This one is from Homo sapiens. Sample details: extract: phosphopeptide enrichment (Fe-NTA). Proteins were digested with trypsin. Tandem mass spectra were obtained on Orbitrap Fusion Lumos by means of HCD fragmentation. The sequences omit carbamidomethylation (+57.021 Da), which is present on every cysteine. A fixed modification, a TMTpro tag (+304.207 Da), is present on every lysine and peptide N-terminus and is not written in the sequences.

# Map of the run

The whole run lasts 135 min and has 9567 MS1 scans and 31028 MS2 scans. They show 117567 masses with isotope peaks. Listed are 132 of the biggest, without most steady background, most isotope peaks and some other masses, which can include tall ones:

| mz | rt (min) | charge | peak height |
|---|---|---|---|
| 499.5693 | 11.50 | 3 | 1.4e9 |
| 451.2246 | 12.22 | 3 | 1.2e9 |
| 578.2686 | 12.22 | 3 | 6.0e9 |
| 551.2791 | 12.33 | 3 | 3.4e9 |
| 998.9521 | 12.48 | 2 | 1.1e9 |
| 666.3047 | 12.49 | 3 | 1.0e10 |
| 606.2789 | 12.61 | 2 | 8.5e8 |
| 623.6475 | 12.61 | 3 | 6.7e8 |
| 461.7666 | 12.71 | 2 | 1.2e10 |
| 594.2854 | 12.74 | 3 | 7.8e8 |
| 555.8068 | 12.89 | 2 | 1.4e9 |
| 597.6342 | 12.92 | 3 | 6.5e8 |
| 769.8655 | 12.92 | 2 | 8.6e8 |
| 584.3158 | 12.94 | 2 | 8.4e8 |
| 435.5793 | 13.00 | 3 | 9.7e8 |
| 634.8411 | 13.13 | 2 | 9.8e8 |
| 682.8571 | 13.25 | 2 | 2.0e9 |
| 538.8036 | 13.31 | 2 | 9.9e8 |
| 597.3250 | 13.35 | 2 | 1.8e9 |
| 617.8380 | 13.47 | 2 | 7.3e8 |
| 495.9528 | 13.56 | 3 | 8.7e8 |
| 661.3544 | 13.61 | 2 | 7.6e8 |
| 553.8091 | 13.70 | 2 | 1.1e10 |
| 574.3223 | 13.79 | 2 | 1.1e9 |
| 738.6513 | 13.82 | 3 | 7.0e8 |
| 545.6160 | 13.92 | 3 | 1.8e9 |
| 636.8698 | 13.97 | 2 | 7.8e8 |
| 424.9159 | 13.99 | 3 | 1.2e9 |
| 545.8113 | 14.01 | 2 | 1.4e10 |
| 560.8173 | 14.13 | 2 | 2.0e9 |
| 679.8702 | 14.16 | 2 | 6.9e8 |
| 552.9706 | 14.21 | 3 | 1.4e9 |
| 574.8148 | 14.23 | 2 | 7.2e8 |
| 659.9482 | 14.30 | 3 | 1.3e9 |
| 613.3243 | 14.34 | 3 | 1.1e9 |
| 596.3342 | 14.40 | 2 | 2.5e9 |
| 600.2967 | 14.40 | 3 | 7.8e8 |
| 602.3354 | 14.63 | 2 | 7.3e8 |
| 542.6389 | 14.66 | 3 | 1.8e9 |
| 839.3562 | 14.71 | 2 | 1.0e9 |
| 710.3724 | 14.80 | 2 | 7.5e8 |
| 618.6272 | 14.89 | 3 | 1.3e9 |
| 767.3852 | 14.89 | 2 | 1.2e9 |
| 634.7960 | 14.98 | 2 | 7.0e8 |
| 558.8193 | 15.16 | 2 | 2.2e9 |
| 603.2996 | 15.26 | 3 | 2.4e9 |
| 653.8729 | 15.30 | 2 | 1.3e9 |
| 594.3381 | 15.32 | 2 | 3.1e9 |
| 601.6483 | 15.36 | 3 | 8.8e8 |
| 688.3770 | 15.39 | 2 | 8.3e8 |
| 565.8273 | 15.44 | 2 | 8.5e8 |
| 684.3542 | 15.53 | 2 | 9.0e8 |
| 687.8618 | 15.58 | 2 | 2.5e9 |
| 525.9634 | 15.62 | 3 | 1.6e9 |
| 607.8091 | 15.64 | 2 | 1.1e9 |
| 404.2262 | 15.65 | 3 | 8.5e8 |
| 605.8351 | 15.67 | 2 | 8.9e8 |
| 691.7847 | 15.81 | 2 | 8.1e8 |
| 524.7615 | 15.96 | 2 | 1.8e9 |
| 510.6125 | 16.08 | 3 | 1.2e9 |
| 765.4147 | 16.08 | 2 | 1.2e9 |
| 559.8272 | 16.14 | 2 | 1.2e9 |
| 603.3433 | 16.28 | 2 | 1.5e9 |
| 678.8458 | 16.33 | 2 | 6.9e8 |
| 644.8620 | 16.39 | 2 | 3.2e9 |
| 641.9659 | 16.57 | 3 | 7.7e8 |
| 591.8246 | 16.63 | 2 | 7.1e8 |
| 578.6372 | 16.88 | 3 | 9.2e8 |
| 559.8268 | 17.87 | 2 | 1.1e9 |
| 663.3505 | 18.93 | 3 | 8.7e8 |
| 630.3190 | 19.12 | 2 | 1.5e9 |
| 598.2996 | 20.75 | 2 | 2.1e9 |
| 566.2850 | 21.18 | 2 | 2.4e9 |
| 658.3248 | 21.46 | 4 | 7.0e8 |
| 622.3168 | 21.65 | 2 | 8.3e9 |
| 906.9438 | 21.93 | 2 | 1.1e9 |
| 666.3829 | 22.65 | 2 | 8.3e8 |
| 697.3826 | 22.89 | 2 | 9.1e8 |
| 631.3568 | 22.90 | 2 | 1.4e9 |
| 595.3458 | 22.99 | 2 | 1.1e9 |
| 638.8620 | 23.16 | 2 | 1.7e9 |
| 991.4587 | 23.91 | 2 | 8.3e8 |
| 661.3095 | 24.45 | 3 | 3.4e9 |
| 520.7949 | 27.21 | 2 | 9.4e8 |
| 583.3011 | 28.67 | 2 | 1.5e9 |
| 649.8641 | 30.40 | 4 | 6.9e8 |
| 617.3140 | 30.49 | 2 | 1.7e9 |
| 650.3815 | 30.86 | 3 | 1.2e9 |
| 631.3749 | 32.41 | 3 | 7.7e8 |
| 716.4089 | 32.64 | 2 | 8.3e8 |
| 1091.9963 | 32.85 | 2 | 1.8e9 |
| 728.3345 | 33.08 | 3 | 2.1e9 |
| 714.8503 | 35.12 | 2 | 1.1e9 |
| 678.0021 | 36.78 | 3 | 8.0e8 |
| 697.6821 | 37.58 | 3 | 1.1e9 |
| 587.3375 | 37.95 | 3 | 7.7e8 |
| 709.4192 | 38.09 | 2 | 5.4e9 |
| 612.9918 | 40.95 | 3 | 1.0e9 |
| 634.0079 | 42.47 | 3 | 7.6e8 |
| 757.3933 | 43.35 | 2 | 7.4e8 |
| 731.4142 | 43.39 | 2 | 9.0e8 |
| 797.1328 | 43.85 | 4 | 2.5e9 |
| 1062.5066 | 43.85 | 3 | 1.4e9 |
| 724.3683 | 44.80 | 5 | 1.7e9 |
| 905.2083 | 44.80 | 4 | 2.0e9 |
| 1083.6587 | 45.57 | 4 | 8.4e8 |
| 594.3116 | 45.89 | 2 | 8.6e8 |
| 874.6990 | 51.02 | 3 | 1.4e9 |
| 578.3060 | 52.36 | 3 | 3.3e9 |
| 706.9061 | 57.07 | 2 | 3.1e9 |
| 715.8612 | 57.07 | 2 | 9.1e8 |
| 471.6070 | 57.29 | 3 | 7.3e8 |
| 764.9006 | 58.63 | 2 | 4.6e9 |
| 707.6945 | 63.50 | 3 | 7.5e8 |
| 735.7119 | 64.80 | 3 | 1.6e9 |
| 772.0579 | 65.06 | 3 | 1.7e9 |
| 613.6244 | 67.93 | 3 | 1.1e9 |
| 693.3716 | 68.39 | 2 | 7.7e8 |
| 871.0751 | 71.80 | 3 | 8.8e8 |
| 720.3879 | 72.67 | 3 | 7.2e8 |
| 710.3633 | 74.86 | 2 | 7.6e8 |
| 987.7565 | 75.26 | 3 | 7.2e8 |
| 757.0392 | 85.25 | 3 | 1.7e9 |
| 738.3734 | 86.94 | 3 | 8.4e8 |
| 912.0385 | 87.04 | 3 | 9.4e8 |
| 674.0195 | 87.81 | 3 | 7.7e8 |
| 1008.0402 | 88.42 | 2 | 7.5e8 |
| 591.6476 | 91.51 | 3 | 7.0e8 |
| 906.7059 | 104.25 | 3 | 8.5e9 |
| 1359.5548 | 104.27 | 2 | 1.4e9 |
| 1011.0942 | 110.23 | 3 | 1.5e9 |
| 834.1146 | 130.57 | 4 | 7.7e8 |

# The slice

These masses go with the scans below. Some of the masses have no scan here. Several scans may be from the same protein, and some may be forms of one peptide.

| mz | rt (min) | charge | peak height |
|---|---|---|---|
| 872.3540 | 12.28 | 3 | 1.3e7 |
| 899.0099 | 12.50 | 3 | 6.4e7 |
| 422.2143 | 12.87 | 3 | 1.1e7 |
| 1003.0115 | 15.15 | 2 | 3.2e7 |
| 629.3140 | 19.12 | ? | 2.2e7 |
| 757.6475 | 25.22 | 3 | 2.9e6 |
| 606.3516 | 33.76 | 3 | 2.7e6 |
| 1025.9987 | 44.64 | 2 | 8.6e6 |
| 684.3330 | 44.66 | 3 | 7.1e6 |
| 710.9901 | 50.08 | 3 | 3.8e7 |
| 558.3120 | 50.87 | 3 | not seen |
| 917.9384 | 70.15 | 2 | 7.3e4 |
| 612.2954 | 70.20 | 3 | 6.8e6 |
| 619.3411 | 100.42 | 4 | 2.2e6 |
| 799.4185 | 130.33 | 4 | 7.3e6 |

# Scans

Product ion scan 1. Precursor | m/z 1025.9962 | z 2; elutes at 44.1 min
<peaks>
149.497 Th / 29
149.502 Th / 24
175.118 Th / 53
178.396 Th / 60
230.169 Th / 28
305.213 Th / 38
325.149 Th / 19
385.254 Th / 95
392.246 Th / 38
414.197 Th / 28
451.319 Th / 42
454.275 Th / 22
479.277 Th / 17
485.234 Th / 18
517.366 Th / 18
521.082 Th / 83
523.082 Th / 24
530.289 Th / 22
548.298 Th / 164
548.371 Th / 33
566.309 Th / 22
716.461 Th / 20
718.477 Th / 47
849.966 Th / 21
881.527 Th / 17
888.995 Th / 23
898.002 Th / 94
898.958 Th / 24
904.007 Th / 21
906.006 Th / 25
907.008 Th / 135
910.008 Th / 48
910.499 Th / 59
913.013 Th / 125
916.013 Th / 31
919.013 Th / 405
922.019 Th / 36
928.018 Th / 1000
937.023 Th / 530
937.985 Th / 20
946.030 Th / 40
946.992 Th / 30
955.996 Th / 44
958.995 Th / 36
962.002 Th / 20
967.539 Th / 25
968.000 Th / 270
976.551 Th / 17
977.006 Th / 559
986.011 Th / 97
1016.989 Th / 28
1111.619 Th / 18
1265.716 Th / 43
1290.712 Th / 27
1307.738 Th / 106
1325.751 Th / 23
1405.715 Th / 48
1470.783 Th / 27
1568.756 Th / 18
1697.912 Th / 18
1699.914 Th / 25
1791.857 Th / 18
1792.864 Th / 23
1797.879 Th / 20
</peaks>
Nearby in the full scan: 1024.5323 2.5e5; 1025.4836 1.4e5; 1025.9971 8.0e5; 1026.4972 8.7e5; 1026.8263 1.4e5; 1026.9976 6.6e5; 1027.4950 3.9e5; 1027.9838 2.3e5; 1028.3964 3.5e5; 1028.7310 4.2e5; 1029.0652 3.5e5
Call: SSS[+79.9663]PVTELASRS[+79.9663]PIR
Conf.: 90%
Could also be: SSS[+79.9663]PVTELAS[+79.9663]RSPIR (5%)
The fragments leave the site open.
From: Serine/arginine repetitive matrix protein 2 (SRRM2, Q9UQ35)
Peaks accounted for (best match): 175.118: y1, 305.213: whole tag, 385.254: y3, 392.246: b1, 454.275: y4-H3PO4, 479.277: b2, 548.298: b3-H3PO4, 881.527: y8-H3PO4, 977.006: parent-H3PO4^2, 1016.989: parent-H2O^2, 1111.619: y10-H3PO4, 1307.738: y12-H3PO4, 1405.715: y12, 1568.756: b12-H3PO4

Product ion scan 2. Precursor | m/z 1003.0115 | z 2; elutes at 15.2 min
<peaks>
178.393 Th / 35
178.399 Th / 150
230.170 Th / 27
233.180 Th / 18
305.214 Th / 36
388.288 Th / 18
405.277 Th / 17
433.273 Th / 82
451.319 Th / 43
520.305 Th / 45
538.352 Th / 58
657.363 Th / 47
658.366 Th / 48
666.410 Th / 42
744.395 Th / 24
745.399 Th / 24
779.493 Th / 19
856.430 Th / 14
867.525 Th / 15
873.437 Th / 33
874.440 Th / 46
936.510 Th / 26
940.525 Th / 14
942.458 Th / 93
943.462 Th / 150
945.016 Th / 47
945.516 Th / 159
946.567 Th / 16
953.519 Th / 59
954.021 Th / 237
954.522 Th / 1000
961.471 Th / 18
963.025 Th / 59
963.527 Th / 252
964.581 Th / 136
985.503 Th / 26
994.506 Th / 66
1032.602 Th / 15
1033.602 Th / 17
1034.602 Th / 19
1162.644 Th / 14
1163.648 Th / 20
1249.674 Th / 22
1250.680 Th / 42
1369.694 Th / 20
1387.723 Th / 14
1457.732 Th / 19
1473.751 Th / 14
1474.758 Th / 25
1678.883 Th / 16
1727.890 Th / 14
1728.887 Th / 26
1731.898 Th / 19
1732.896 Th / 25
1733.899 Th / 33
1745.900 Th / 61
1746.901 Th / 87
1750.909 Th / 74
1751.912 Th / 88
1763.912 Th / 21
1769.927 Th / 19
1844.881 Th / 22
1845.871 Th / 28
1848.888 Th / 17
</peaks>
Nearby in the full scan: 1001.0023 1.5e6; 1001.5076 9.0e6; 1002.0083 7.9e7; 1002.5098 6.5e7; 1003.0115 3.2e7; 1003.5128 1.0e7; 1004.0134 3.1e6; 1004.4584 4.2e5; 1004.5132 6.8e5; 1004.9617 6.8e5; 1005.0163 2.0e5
Call: QSHSES[+79.9663]PSLQSK picked at isotope +2
Conf.: 80%
Could also be: QSHSESPS[+79.9663]LQSK picked at isotope +2 (10%)
The fragments leave the site open.
From: Serine/arginine repetitive matrix protein 2 (SRRM2, Q9UQ35)
Peaks accounted for (best match): 305.214: whole tag, 405.277: a1, 433.273: b1, 451.319: y1, 520.305: b2, 538.352: y2, 657.363: b3, 658.366: b3 13C, 666.410: y3, 744.395: b4, 745.399: b4 13C, 779.493: y4, 873.437: b5, 874.440: b5 13C, 942.458: b6-H3PO4, 943.462: b6-H3PO4 13C, 1032.602: y7-H3PO4, 1033.602: y7-H3PO4 13C, 1034.602: y7-H3PO4 13C2

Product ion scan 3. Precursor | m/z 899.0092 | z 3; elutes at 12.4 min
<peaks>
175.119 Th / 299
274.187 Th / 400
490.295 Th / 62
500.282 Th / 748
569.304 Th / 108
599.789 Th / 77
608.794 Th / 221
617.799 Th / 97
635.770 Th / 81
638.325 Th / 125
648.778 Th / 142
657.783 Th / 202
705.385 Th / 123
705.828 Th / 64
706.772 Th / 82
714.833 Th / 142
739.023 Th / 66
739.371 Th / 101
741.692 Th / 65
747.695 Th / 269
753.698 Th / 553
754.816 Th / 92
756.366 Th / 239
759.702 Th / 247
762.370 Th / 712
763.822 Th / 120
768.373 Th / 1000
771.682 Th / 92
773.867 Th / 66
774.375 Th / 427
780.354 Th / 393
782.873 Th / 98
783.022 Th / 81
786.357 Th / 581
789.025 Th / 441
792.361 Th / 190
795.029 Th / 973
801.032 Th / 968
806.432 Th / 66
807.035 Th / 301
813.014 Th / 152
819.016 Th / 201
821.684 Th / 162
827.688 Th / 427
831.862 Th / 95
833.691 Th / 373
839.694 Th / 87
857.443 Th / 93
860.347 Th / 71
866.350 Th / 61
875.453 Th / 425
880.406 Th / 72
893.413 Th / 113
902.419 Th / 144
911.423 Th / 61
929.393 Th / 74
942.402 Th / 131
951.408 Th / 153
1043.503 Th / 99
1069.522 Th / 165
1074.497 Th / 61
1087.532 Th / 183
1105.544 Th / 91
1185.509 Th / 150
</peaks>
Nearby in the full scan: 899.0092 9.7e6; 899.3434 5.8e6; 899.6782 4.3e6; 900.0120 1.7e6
Call: GQSQTS[+79.9663]PDHRS[+79.9663]DTS[+79.9663]S[+79.9663]PEVR
Conf.: 75%
Could also be: GQSQTS[+79.9663]PDHRS[+79.9663]DT[+79.9663]SS[+79.9663]PEVR (15%); GQSQTS[+79.9663]PDHRSDT[+79.9663]S[+79.9663]S[+79.9663]PEVR (5%)
The fragments leave the site open.
From: Serine/arginine repetitive matrix protein 2 (SRRM2, Q9UQ35)
Peaks accounted for (best match): 175.119: y1, 274.187: y2, 490.295: b2, 500.282: y4, 569.304: y5-H3PO4, 705.385: b4, 706.772: y11-H3PO4^2, 806.432: b5, 831.862: b12-H3PO4^2, 866.350: parent-H3PO4^3, 875.453: b6-H3PO4, 1087.532: b8-H3PO4, 1185.509: b8

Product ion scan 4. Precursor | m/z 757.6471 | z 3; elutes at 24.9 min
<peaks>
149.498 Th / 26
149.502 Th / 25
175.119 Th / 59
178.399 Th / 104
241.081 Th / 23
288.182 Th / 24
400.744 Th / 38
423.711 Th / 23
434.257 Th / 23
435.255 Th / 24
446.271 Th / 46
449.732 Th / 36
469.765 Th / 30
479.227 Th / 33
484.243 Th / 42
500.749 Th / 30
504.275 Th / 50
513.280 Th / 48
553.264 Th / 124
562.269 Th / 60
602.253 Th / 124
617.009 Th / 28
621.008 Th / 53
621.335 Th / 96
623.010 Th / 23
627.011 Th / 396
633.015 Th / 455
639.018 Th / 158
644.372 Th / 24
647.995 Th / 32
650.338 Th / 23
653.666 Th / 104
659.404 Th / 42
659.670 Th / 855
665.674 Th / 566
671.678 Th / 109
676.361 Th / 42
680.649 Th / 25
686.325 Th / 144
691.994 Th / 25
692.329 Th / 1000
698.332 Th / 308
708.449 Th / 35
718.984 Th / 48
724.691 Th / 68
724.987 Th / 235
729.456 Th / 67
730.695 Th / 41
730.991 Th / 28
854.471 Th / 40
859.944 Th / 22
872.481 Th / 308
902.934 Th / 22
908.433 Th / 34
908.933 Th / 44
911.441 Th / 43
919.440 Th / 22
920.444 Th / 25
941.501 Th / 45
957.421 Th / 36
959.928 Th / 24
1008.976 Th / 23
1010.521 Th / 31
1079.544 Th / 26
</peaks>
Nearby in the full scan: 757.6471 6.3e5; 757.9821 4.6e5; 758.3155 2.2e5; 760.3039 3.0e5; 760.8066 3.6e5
Call: GGRS[+79.9663]RS[+79.9663]S[+79.9663]S[+79.9663]PVTELASR
Conf.: 85%
From: Serine/arginine repetitive matrix protein 2 (SRRM2, Q9UQ35)
Peaks accounted for: 175.119: y1, 288.182: b3^2, 400.744: b5-H3PO4^2, 446.271: y4, 449.732: b5^2, 484.243: b6-H3PO4^2, 644.372: b4-H3PO4, 676.361: y6, 724.987: parent-H3PO4^3, 854.471: y8-H2O, 872.481: y8, 941.501: y9-H3PO4

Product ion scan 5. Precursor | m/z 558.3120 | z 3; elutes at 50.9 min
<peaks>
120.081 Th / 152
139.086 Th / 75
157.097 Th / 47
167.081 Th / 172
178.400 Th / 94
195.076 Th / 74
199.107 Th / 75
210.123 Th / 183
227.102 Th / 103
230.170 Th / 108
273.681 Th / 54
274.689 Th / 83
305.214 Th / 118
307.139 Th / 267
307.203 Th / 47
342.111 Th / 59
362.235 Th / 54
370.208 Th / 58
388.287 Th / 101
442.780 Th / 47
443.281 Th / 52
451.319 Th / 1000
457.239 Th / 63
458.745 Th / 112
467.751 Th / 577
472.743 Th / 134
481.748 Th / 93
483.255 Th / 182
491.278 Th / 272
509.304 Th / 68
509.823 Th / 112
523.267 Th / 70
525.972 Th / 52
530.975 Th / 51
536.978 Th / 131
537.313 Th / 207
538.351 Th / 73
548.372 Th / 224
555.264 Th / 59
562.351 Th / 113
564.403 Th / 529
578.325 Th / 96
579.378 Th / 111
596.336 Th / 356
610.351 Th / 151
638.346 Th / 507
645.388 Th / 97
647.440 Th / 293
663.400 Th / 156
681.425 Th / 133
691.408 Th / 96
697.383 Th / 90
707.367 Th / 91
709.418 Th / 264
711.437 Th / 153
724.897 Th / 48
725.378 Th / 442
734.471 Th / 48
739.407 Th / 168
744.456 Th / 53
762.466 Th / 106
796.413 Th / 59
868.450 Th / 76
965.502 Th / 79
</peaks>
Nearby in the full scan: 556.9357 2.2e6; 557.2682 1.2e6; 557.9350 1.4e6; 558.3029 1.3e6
Call: GEFSAS[-18.0106]PM[+15.9949]LK
Conf.: 85%
From: Serine/arginine repetitive matrix protein 2 (SRRM2, Q9UQ35)
Peaks accounted for: 120.081: imm. F, 305.214: whole tag, 362.235: b1, 451.319: y1, 491.278: b2, 536.978: parent-CH4SO^3, 537.313: parent-CH4SO^3 13C, 564.403: y2, 610.351: a3, 638.346: b3, 647.440: y3-CH4SO, 697.383: a4, 707.367: b4-H2O, 711.437: y3, 725.378: b4, 796.413: b5

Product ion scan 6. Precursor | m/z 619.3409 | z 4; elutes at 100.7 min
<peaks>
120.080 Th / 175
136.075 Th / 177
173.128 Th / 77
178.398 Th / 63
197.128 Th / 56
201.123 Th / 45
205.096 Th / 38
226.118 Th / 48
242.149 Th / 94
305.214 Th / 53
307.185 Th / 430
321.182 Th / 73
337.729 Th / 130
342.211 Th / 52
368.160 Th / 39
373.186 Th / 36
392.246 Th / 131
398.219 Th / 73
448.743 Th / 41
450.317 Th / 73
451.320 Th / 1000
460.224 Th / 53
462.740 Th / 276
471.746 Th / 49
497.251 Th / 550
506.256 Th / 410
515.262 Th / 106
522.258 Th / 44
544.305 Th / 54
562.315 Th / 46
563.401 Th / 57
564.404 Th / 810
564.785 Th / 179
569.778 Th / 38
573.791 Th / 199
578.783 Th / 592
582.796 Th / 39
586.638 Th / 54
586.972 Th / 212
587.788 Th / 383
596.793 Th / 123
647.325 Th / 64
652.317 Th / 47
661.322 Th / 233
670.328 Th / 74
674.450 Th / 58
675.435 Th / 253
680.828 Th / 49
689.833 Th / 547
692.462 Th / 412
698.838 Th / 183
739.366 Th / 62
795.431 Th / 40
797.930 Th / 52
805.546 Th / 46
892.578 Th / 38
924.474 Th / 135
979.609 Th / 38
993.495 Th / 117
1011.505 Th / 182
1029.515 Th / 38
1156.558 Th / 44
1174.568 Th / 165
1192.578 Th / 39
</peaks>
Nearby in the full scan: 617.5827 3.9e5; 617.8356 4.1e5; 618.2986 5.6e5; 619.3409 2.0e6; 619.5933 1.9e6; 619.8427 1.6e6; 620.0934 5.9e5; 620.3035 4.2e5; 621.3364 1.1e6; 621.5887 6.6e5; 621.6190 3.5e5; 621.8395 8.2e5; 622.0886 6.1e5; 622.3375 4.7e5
Call: SS[-18.0106]TPPGESYFGVSSLQLK
Conf.: 65%
Could also be: SST[-18.0106]PPGESYFGVSSLQLK (25%)
The fragments leave the site open.
From: Serine/arginine repetitive matrix protein 2 (SRRM2, Q9UQ35)
Peaks accounted for (best match): 120.080: imm. F, 136.075: imm. Y, 305.214: whole tag, 368.160: internal-YFG, 392.246: b1, 451.320: y1, 544.305: b3-H2O, 562.315: b3, 564.404: y2, 674.450: y3-H2O, 675.435: y3-NH3, 692.462: y3, 795.431: b6-H2O, 805.546: y4, 892.578: y5, 924.474: b7-H2O, 979.609: y6, 1011.505: b8-H2O, 1029.515: b8, 1174.568: b9-H2O, 1192.578: b9

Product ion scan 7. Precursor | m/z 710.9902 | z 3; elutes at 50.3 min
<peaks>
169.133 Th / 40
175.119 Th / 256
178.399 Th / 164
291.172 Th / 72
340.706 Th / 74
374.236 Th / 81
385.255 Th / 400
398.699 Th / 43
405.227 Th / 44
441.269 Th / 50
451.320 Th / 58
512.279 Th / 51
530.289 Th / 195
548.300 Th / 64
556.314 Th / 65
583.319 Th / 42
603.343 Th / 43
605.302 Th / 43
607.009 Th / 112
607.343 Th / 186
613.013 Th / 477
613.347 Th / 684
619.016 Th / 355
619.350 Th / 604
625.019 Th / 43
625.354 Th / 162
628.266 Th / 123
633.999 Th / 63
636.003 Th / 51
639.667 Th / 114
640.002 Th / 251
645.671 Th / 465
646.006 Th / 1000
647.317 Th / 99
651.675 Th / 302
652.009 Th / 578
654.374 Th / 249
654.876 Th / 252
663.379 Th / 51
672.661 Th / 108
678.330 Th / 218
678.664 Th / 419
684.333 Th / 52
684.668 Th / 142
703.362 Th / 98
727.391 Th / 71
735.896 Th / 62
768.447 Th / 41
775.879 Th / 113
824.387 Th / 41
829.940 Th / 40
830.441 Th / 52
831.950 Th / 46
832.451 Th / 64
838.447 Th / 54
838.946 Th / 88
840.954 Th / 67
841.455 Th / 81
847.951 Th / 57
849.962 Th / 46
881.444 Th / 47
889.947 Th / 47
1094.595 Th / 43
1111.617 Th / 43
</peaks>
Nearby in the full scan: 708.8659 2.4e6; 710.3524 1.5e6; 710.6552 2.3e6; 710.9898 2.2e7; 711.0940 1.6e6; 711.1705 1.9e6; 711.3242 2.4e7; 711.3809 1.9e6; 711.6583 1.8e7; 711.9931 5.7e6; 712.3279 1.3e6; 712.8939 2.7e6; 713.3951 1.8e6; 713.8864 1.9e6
Call: S[+79.9663]SS[+79.9663]PVTELASRS[+79.9663]PIR
Conf.: 55%
Could also be: SS[+79.9663]S[+79.9663]PVTELASRS[+79.9663]PIR (20%); S[+79.9663]S[+79.9663]SPVTELASRS[+79.9663]PIR (5%); S[+79.9663]SS[+79.9663]PVTELAS[+79.9663]RSPIR (5%)
The fragments leave the site open.
From: Serine/arginine repetitive matrix protein 2 (SRRM2, Q9UQ35)
Peaks accounted for (best match): 175.119: y1, 385.255: y3, 441.269: y8-H3PO4^2, 556.314: y10-H3PO4^2, 605.302: y10^2, 628.266: b3-H3PO4, 654.374: y12-H3PO4^2, 654.876: y12-H3PO4^2 13C, 678.330: parent-H3PO4^3, 678.664: parent-H3PO4^3 13C, 703.362: y12^2, 768.447: y7-H3PO4, 824.387: b5-H3PO4, 1111.617: y10-H3PO4

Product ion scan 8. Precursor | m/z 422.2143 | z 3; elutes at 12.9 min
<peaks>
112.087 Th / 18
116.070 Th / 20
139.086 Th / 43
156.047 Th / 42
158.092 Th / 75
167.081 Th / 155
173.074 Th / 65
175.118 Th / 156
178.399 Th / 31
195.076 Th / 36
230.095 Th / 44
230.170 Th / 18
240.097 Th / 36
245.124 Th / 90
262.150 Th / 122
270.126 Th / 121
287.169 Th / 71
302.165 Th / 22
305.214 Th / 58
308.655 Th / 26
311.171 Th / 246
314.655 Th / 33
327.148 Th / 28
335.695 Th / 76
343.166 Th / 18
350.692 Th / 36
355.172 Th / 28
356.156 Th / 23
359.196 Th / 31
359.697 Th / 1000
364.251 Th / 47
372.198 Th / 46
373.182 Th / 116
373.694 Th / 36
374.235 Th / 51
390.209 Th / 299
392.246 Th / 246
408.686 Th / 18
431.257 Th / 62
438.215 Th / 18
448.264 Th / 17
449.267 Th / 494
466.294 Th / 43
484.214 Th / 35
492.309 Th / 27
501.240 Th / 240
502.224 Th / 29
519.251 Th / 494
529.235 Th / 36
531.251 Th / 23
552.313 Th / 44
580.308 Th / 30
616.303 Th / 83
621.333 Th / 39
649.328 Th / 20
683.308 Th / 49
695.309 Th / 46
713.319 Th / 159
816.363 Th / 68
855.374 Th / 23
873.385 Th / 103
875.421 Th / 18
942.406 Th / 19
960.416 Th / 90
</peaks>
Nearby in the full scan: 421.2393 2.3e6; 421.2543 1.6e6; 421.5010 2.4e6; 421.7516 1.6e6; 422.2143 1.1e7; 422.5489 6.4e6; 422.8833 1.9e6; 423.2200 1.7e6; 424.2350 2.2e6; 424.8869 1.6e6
Call: SGMS[-18.0106]PEQSR
Conf.: 90%
From: Serine/arginine repetitive matrix protein 2 (SRRM2, Q9UQ35)
Peaks accounted for: 112.087: imm. R-NH3, 139.086: internal-S[-18.0106]P-CO, 158.092: y1-NH3, 167.081: internal-S[-18.0106]P, 175.118: y1, 245.124: y2-NH3, 262.150: y2, 305.214: whole tag, 308.655: y5^2, 343.166: y6^2, 364.251: a1, 372.198: y3-H2O, 373.182: y3-NH3, 390.209: y3, 392.246: b1, 408.686: y7^2, 431.257: b2-H2O, 449.267: b2, 501.240: y4-H2O, 502.224: y4-NH3, 519.251: y4, 552.313: a3, 580.308: b3, 616.303: y5, 621.333: a4, 649.328: b4, 816.363: y7, 855.374: y8-H2O, 873.385: y8, 875.421: b6

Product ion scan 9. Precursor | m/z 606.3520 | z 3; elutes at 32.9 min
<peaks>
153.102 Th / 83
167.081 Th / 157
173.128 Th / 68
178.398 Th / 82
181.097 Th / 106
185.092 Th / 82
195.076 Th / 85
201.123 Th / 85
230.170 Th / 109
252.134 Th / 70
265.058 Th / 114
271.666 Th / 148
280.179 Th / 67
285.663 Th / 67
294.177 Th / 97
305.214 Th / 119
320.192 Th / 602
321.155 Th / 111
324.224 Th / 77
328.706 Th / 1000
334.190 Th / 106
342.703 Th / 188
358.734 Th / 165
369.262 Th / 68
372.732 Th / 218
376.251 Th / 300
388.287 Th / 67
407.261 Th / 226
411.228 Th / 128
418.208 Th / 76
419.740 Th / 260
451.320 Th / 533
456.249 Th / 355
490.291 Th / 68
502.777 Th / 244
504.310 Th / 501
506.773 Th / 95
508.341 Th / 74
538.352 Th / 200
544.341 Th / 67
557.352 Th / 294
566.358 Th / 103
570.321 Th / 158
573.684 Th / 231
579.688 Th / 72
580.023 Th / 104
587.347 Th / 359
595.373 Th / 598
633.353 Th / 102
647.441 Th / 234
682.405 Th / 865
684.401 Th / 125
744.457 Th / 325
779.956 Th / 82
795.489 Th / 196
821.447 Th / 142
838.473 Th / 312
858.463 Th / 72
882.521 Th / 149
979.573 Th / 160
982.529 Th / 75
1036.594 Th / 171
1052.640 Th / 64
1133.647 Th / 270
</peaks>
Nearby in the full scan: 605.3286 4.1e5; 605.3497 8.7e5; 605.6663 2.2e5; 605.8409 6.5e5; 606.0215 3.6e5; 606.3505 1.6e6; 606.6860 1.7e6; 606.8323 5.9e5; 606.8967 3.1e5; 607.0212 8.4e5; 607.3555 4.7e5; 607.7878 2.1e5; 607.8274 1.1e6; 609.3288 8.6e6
Call: AQT[-18.0106]PPGPSLSGSK
Conf.: 90%
From: Serine/arginine repetitive matrix protein 2 (SRRM2, Q9UQ35)
Peaks accounted for: 153.102: internal-T[-18.0106]P-CO, 167.081: internal-PS-H2O, 173.128: internal-SL-CO, 181.097: internal-T[-18.0106]P, 185.092: internal-PS, 201.123: internal-SL, 252.134: internal-PPG, 305.214: whole tag, 376.251: b1, 451.320: y1, 490.291: y7^2, 504.310: b2, 538.352: y2, 570.321: b3-NH3, 587.347: b3, 595.373: y3, 682.405: y4, 684.401: b4, 795.489: y5, 821.447: b6-NH3, 838.473: b6, 882.521: y6, 979.573: y7, 1036.594: y8, 1133.647: y9

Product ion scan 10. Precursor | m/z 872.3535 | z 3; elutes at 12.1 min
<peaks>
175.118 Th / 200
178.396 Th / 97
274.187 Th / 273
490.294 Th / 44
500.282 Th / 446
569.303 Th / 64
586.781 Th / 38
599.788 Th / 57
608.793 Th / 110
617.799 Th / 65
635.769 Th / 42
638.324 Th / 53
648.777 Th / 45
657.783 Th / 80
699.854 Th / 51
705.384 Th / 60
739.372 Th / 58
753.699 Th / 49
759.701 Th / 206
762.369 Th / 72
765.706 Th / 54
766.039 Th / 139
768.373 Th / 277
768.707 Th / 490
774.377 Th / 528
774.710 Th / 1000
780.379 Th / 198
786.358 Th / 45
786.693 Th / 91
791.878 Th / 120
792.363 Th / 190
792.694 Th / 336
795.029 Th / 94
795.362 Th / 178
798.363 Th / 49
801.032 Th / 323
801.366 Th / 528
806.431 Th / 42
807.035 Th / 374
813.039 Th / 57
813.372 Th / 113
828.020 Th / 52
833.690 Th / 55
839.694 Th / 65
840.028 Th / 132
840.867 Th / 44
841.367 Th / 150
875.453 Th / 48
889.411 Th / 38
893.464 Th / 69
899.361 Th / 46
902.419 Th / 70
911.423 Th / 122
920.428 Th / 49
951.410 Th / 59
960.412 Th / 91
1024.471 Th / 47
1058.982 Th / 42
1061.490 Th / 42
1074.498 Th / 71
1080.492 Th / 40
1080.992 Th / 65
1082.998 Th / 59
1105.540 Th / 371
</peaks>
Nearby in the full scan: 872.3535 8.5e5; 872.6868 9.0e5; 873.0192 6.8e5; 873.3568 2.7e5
Call: GQSQTSPDHRS[+79.9663]DTS[+79.9663]S[+79.9663]PEVR
Conf.: 80%
Could also be: GQSQTSPDHRS[+79.9663]DT[+79.9663]SS[+79.9663]PEVR (15%)
The fragments leave the site open.
From: Serine/arginine repetitive matrix protein 2 (SRRM2, Q9UQ35)
Peaks accounted for (best match): 175.118: y1, 274.187: y2, 490.294: b2, 500.282: y4, 569.303: y5-H3PO4, 699.854: b10^2, 705.384: b4, 791.878: b12-H3PO4^2, 806.431: b5, 839.694: parent-H3PO4^3, 840.028: parent-H3PO4^3 13C, 840.867: b12^2, 875.453: b6-H2O, 893.464: b6, 1105.540: b8

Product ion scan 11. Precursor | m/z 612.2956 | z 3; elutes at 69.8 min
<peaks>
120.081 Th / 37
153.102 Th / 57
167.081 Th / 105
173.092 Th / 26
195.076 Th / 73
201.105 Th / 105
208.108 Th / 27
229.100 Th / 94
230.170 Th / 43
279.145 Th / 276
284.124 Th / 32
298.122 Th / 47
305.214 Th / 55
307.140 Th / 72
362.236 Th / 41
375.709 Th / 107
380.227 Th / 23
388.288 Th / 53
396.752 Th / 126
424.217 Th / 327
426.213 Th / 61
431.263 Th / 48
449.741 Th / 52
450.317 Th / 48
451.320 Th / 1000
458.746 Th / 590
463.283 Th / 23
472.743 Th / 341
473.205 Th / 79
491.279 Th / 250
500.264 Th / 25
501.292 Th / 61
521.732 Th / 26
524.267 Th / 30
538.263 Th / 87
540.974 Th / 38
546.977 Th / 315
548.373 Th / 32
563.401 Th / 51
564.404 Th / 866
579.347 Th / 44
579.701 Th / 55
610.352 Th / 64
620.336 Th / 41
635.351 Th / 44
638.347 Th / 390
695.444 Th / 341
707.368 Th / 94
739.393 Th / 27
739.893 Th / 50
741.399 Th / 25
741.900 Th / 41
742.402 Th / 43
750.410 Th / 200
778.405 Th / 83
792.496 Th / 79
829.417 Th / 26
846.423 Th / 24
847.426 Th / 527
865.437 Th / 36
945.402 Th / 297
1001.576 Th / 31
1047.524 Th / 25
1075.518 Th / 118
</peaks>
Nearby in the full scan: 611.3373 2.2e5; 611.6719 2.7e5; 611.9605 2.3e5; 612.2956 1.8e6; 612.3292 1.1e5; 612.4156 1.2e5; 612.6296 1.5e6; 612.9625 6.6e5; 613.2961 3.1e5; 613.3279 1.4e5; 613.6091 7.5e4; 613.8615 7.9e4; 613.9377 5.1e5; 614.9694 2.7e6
Compared with scan 5, this peptide measures about 161.95 Da heavier. The peaks in common include that scan's b1, b2, b3, y1 and y2.
Call: GEFS[+79.9663]AS[+79.9663]PMLK
Conf.: 99%
From: Serine/arginine repetitive matrix protein 2 (SRRM2, Q9UQ35)
Peaks accounted for: 120.081: imm. F, 201.105: internal-PM-CO, 229.100: internal-PM, 305.214: whole tag, 362.236: b1, 396.752: y4^2, 431.263: y5-H3PO4^2, 451.320: y1, 463.283: a2, 491.279: b2, 564.404: y2, 610.352: a3, 620.336: b3-H2O, 638.347: b3, 695.444: y3, 707.368: b4-H3PO4, 778.405: b5-H3PO4, 792.496: y4, 945.402: b6-H3PO4

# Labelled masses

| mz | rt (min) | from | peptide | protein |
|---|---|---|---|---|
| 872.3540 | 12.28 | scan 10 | GQSQTSPDHRS[+79.9663]DTS[+79.9663]S[+79.9663]PEVR (site uncertain) | SRRM2 |
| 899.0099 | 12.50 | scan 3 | GQSQTS[+79.9663]PDHRS[+79.9663]DTS[+79.9663]S[+79.9663]PEVR (site uncertain) | SRRM2 |
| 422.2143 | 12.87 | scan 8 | SGMS[-18.0106]PEQSR | SRRM2 |
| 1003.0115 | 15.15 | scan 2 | QSHSES[+79.9663]PSLQSK picked at isotope +2 (site uncertain) | SRRM2 |
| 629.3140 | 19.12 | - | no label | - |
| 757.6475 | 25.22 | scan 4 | GGRS[+79.9663]RS[+79.9663]S[+79.9663]S[+79.9663]PVTELASR | SRRM2 |
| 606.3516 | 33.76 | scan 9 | AQT[-18.0106]PPGPSLSGSK | SRRM2 |
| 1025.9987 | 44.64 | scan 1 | SSS[+79.9663]PVTELASRS[+79.9663]PIR (site uncertain) | SRRM2 |
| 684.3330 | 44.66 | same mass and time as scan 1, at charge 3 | SSS[+79.9663]PVTELASRS[+79.9663]PIR (site uncertain) | SRRM2 |
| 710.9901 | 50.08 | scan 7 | S[+79.9663]SS[+79.9663]PVTELASRS[+79.9663]PIR (site uncertain) | SRRM2 |
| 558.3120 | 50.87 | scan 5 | GEFSAS[-18.0106]PM[+15.9949]LK | SRRM2 |
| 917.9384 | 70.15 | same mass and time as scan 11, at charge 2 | GEFS[+79.9663]AS[+79.9663]PMLK | SRRM2 |
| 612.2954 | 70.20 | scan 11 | GEFS[+79.9663]AS[+79.9663]PMLK | SRRM2 |
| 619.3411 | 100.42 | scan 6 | SS[-18.0106]TPPGESYFGVSSLQLK (site uncertain) | SRRM2 |
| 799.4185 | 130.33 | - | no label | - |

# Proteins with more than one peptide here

- Scans 1, 2, 3, 4, 5, 6, 7, 8, 9, 10 and 11: 8 peptides of Serine/arginine repetitive matrix protein 2 (SRRM2, Q9UQ35). These scans cover residues 1001-1013, 1041-1089, 1096-1115 and 1119-1137 of its 2752 residues.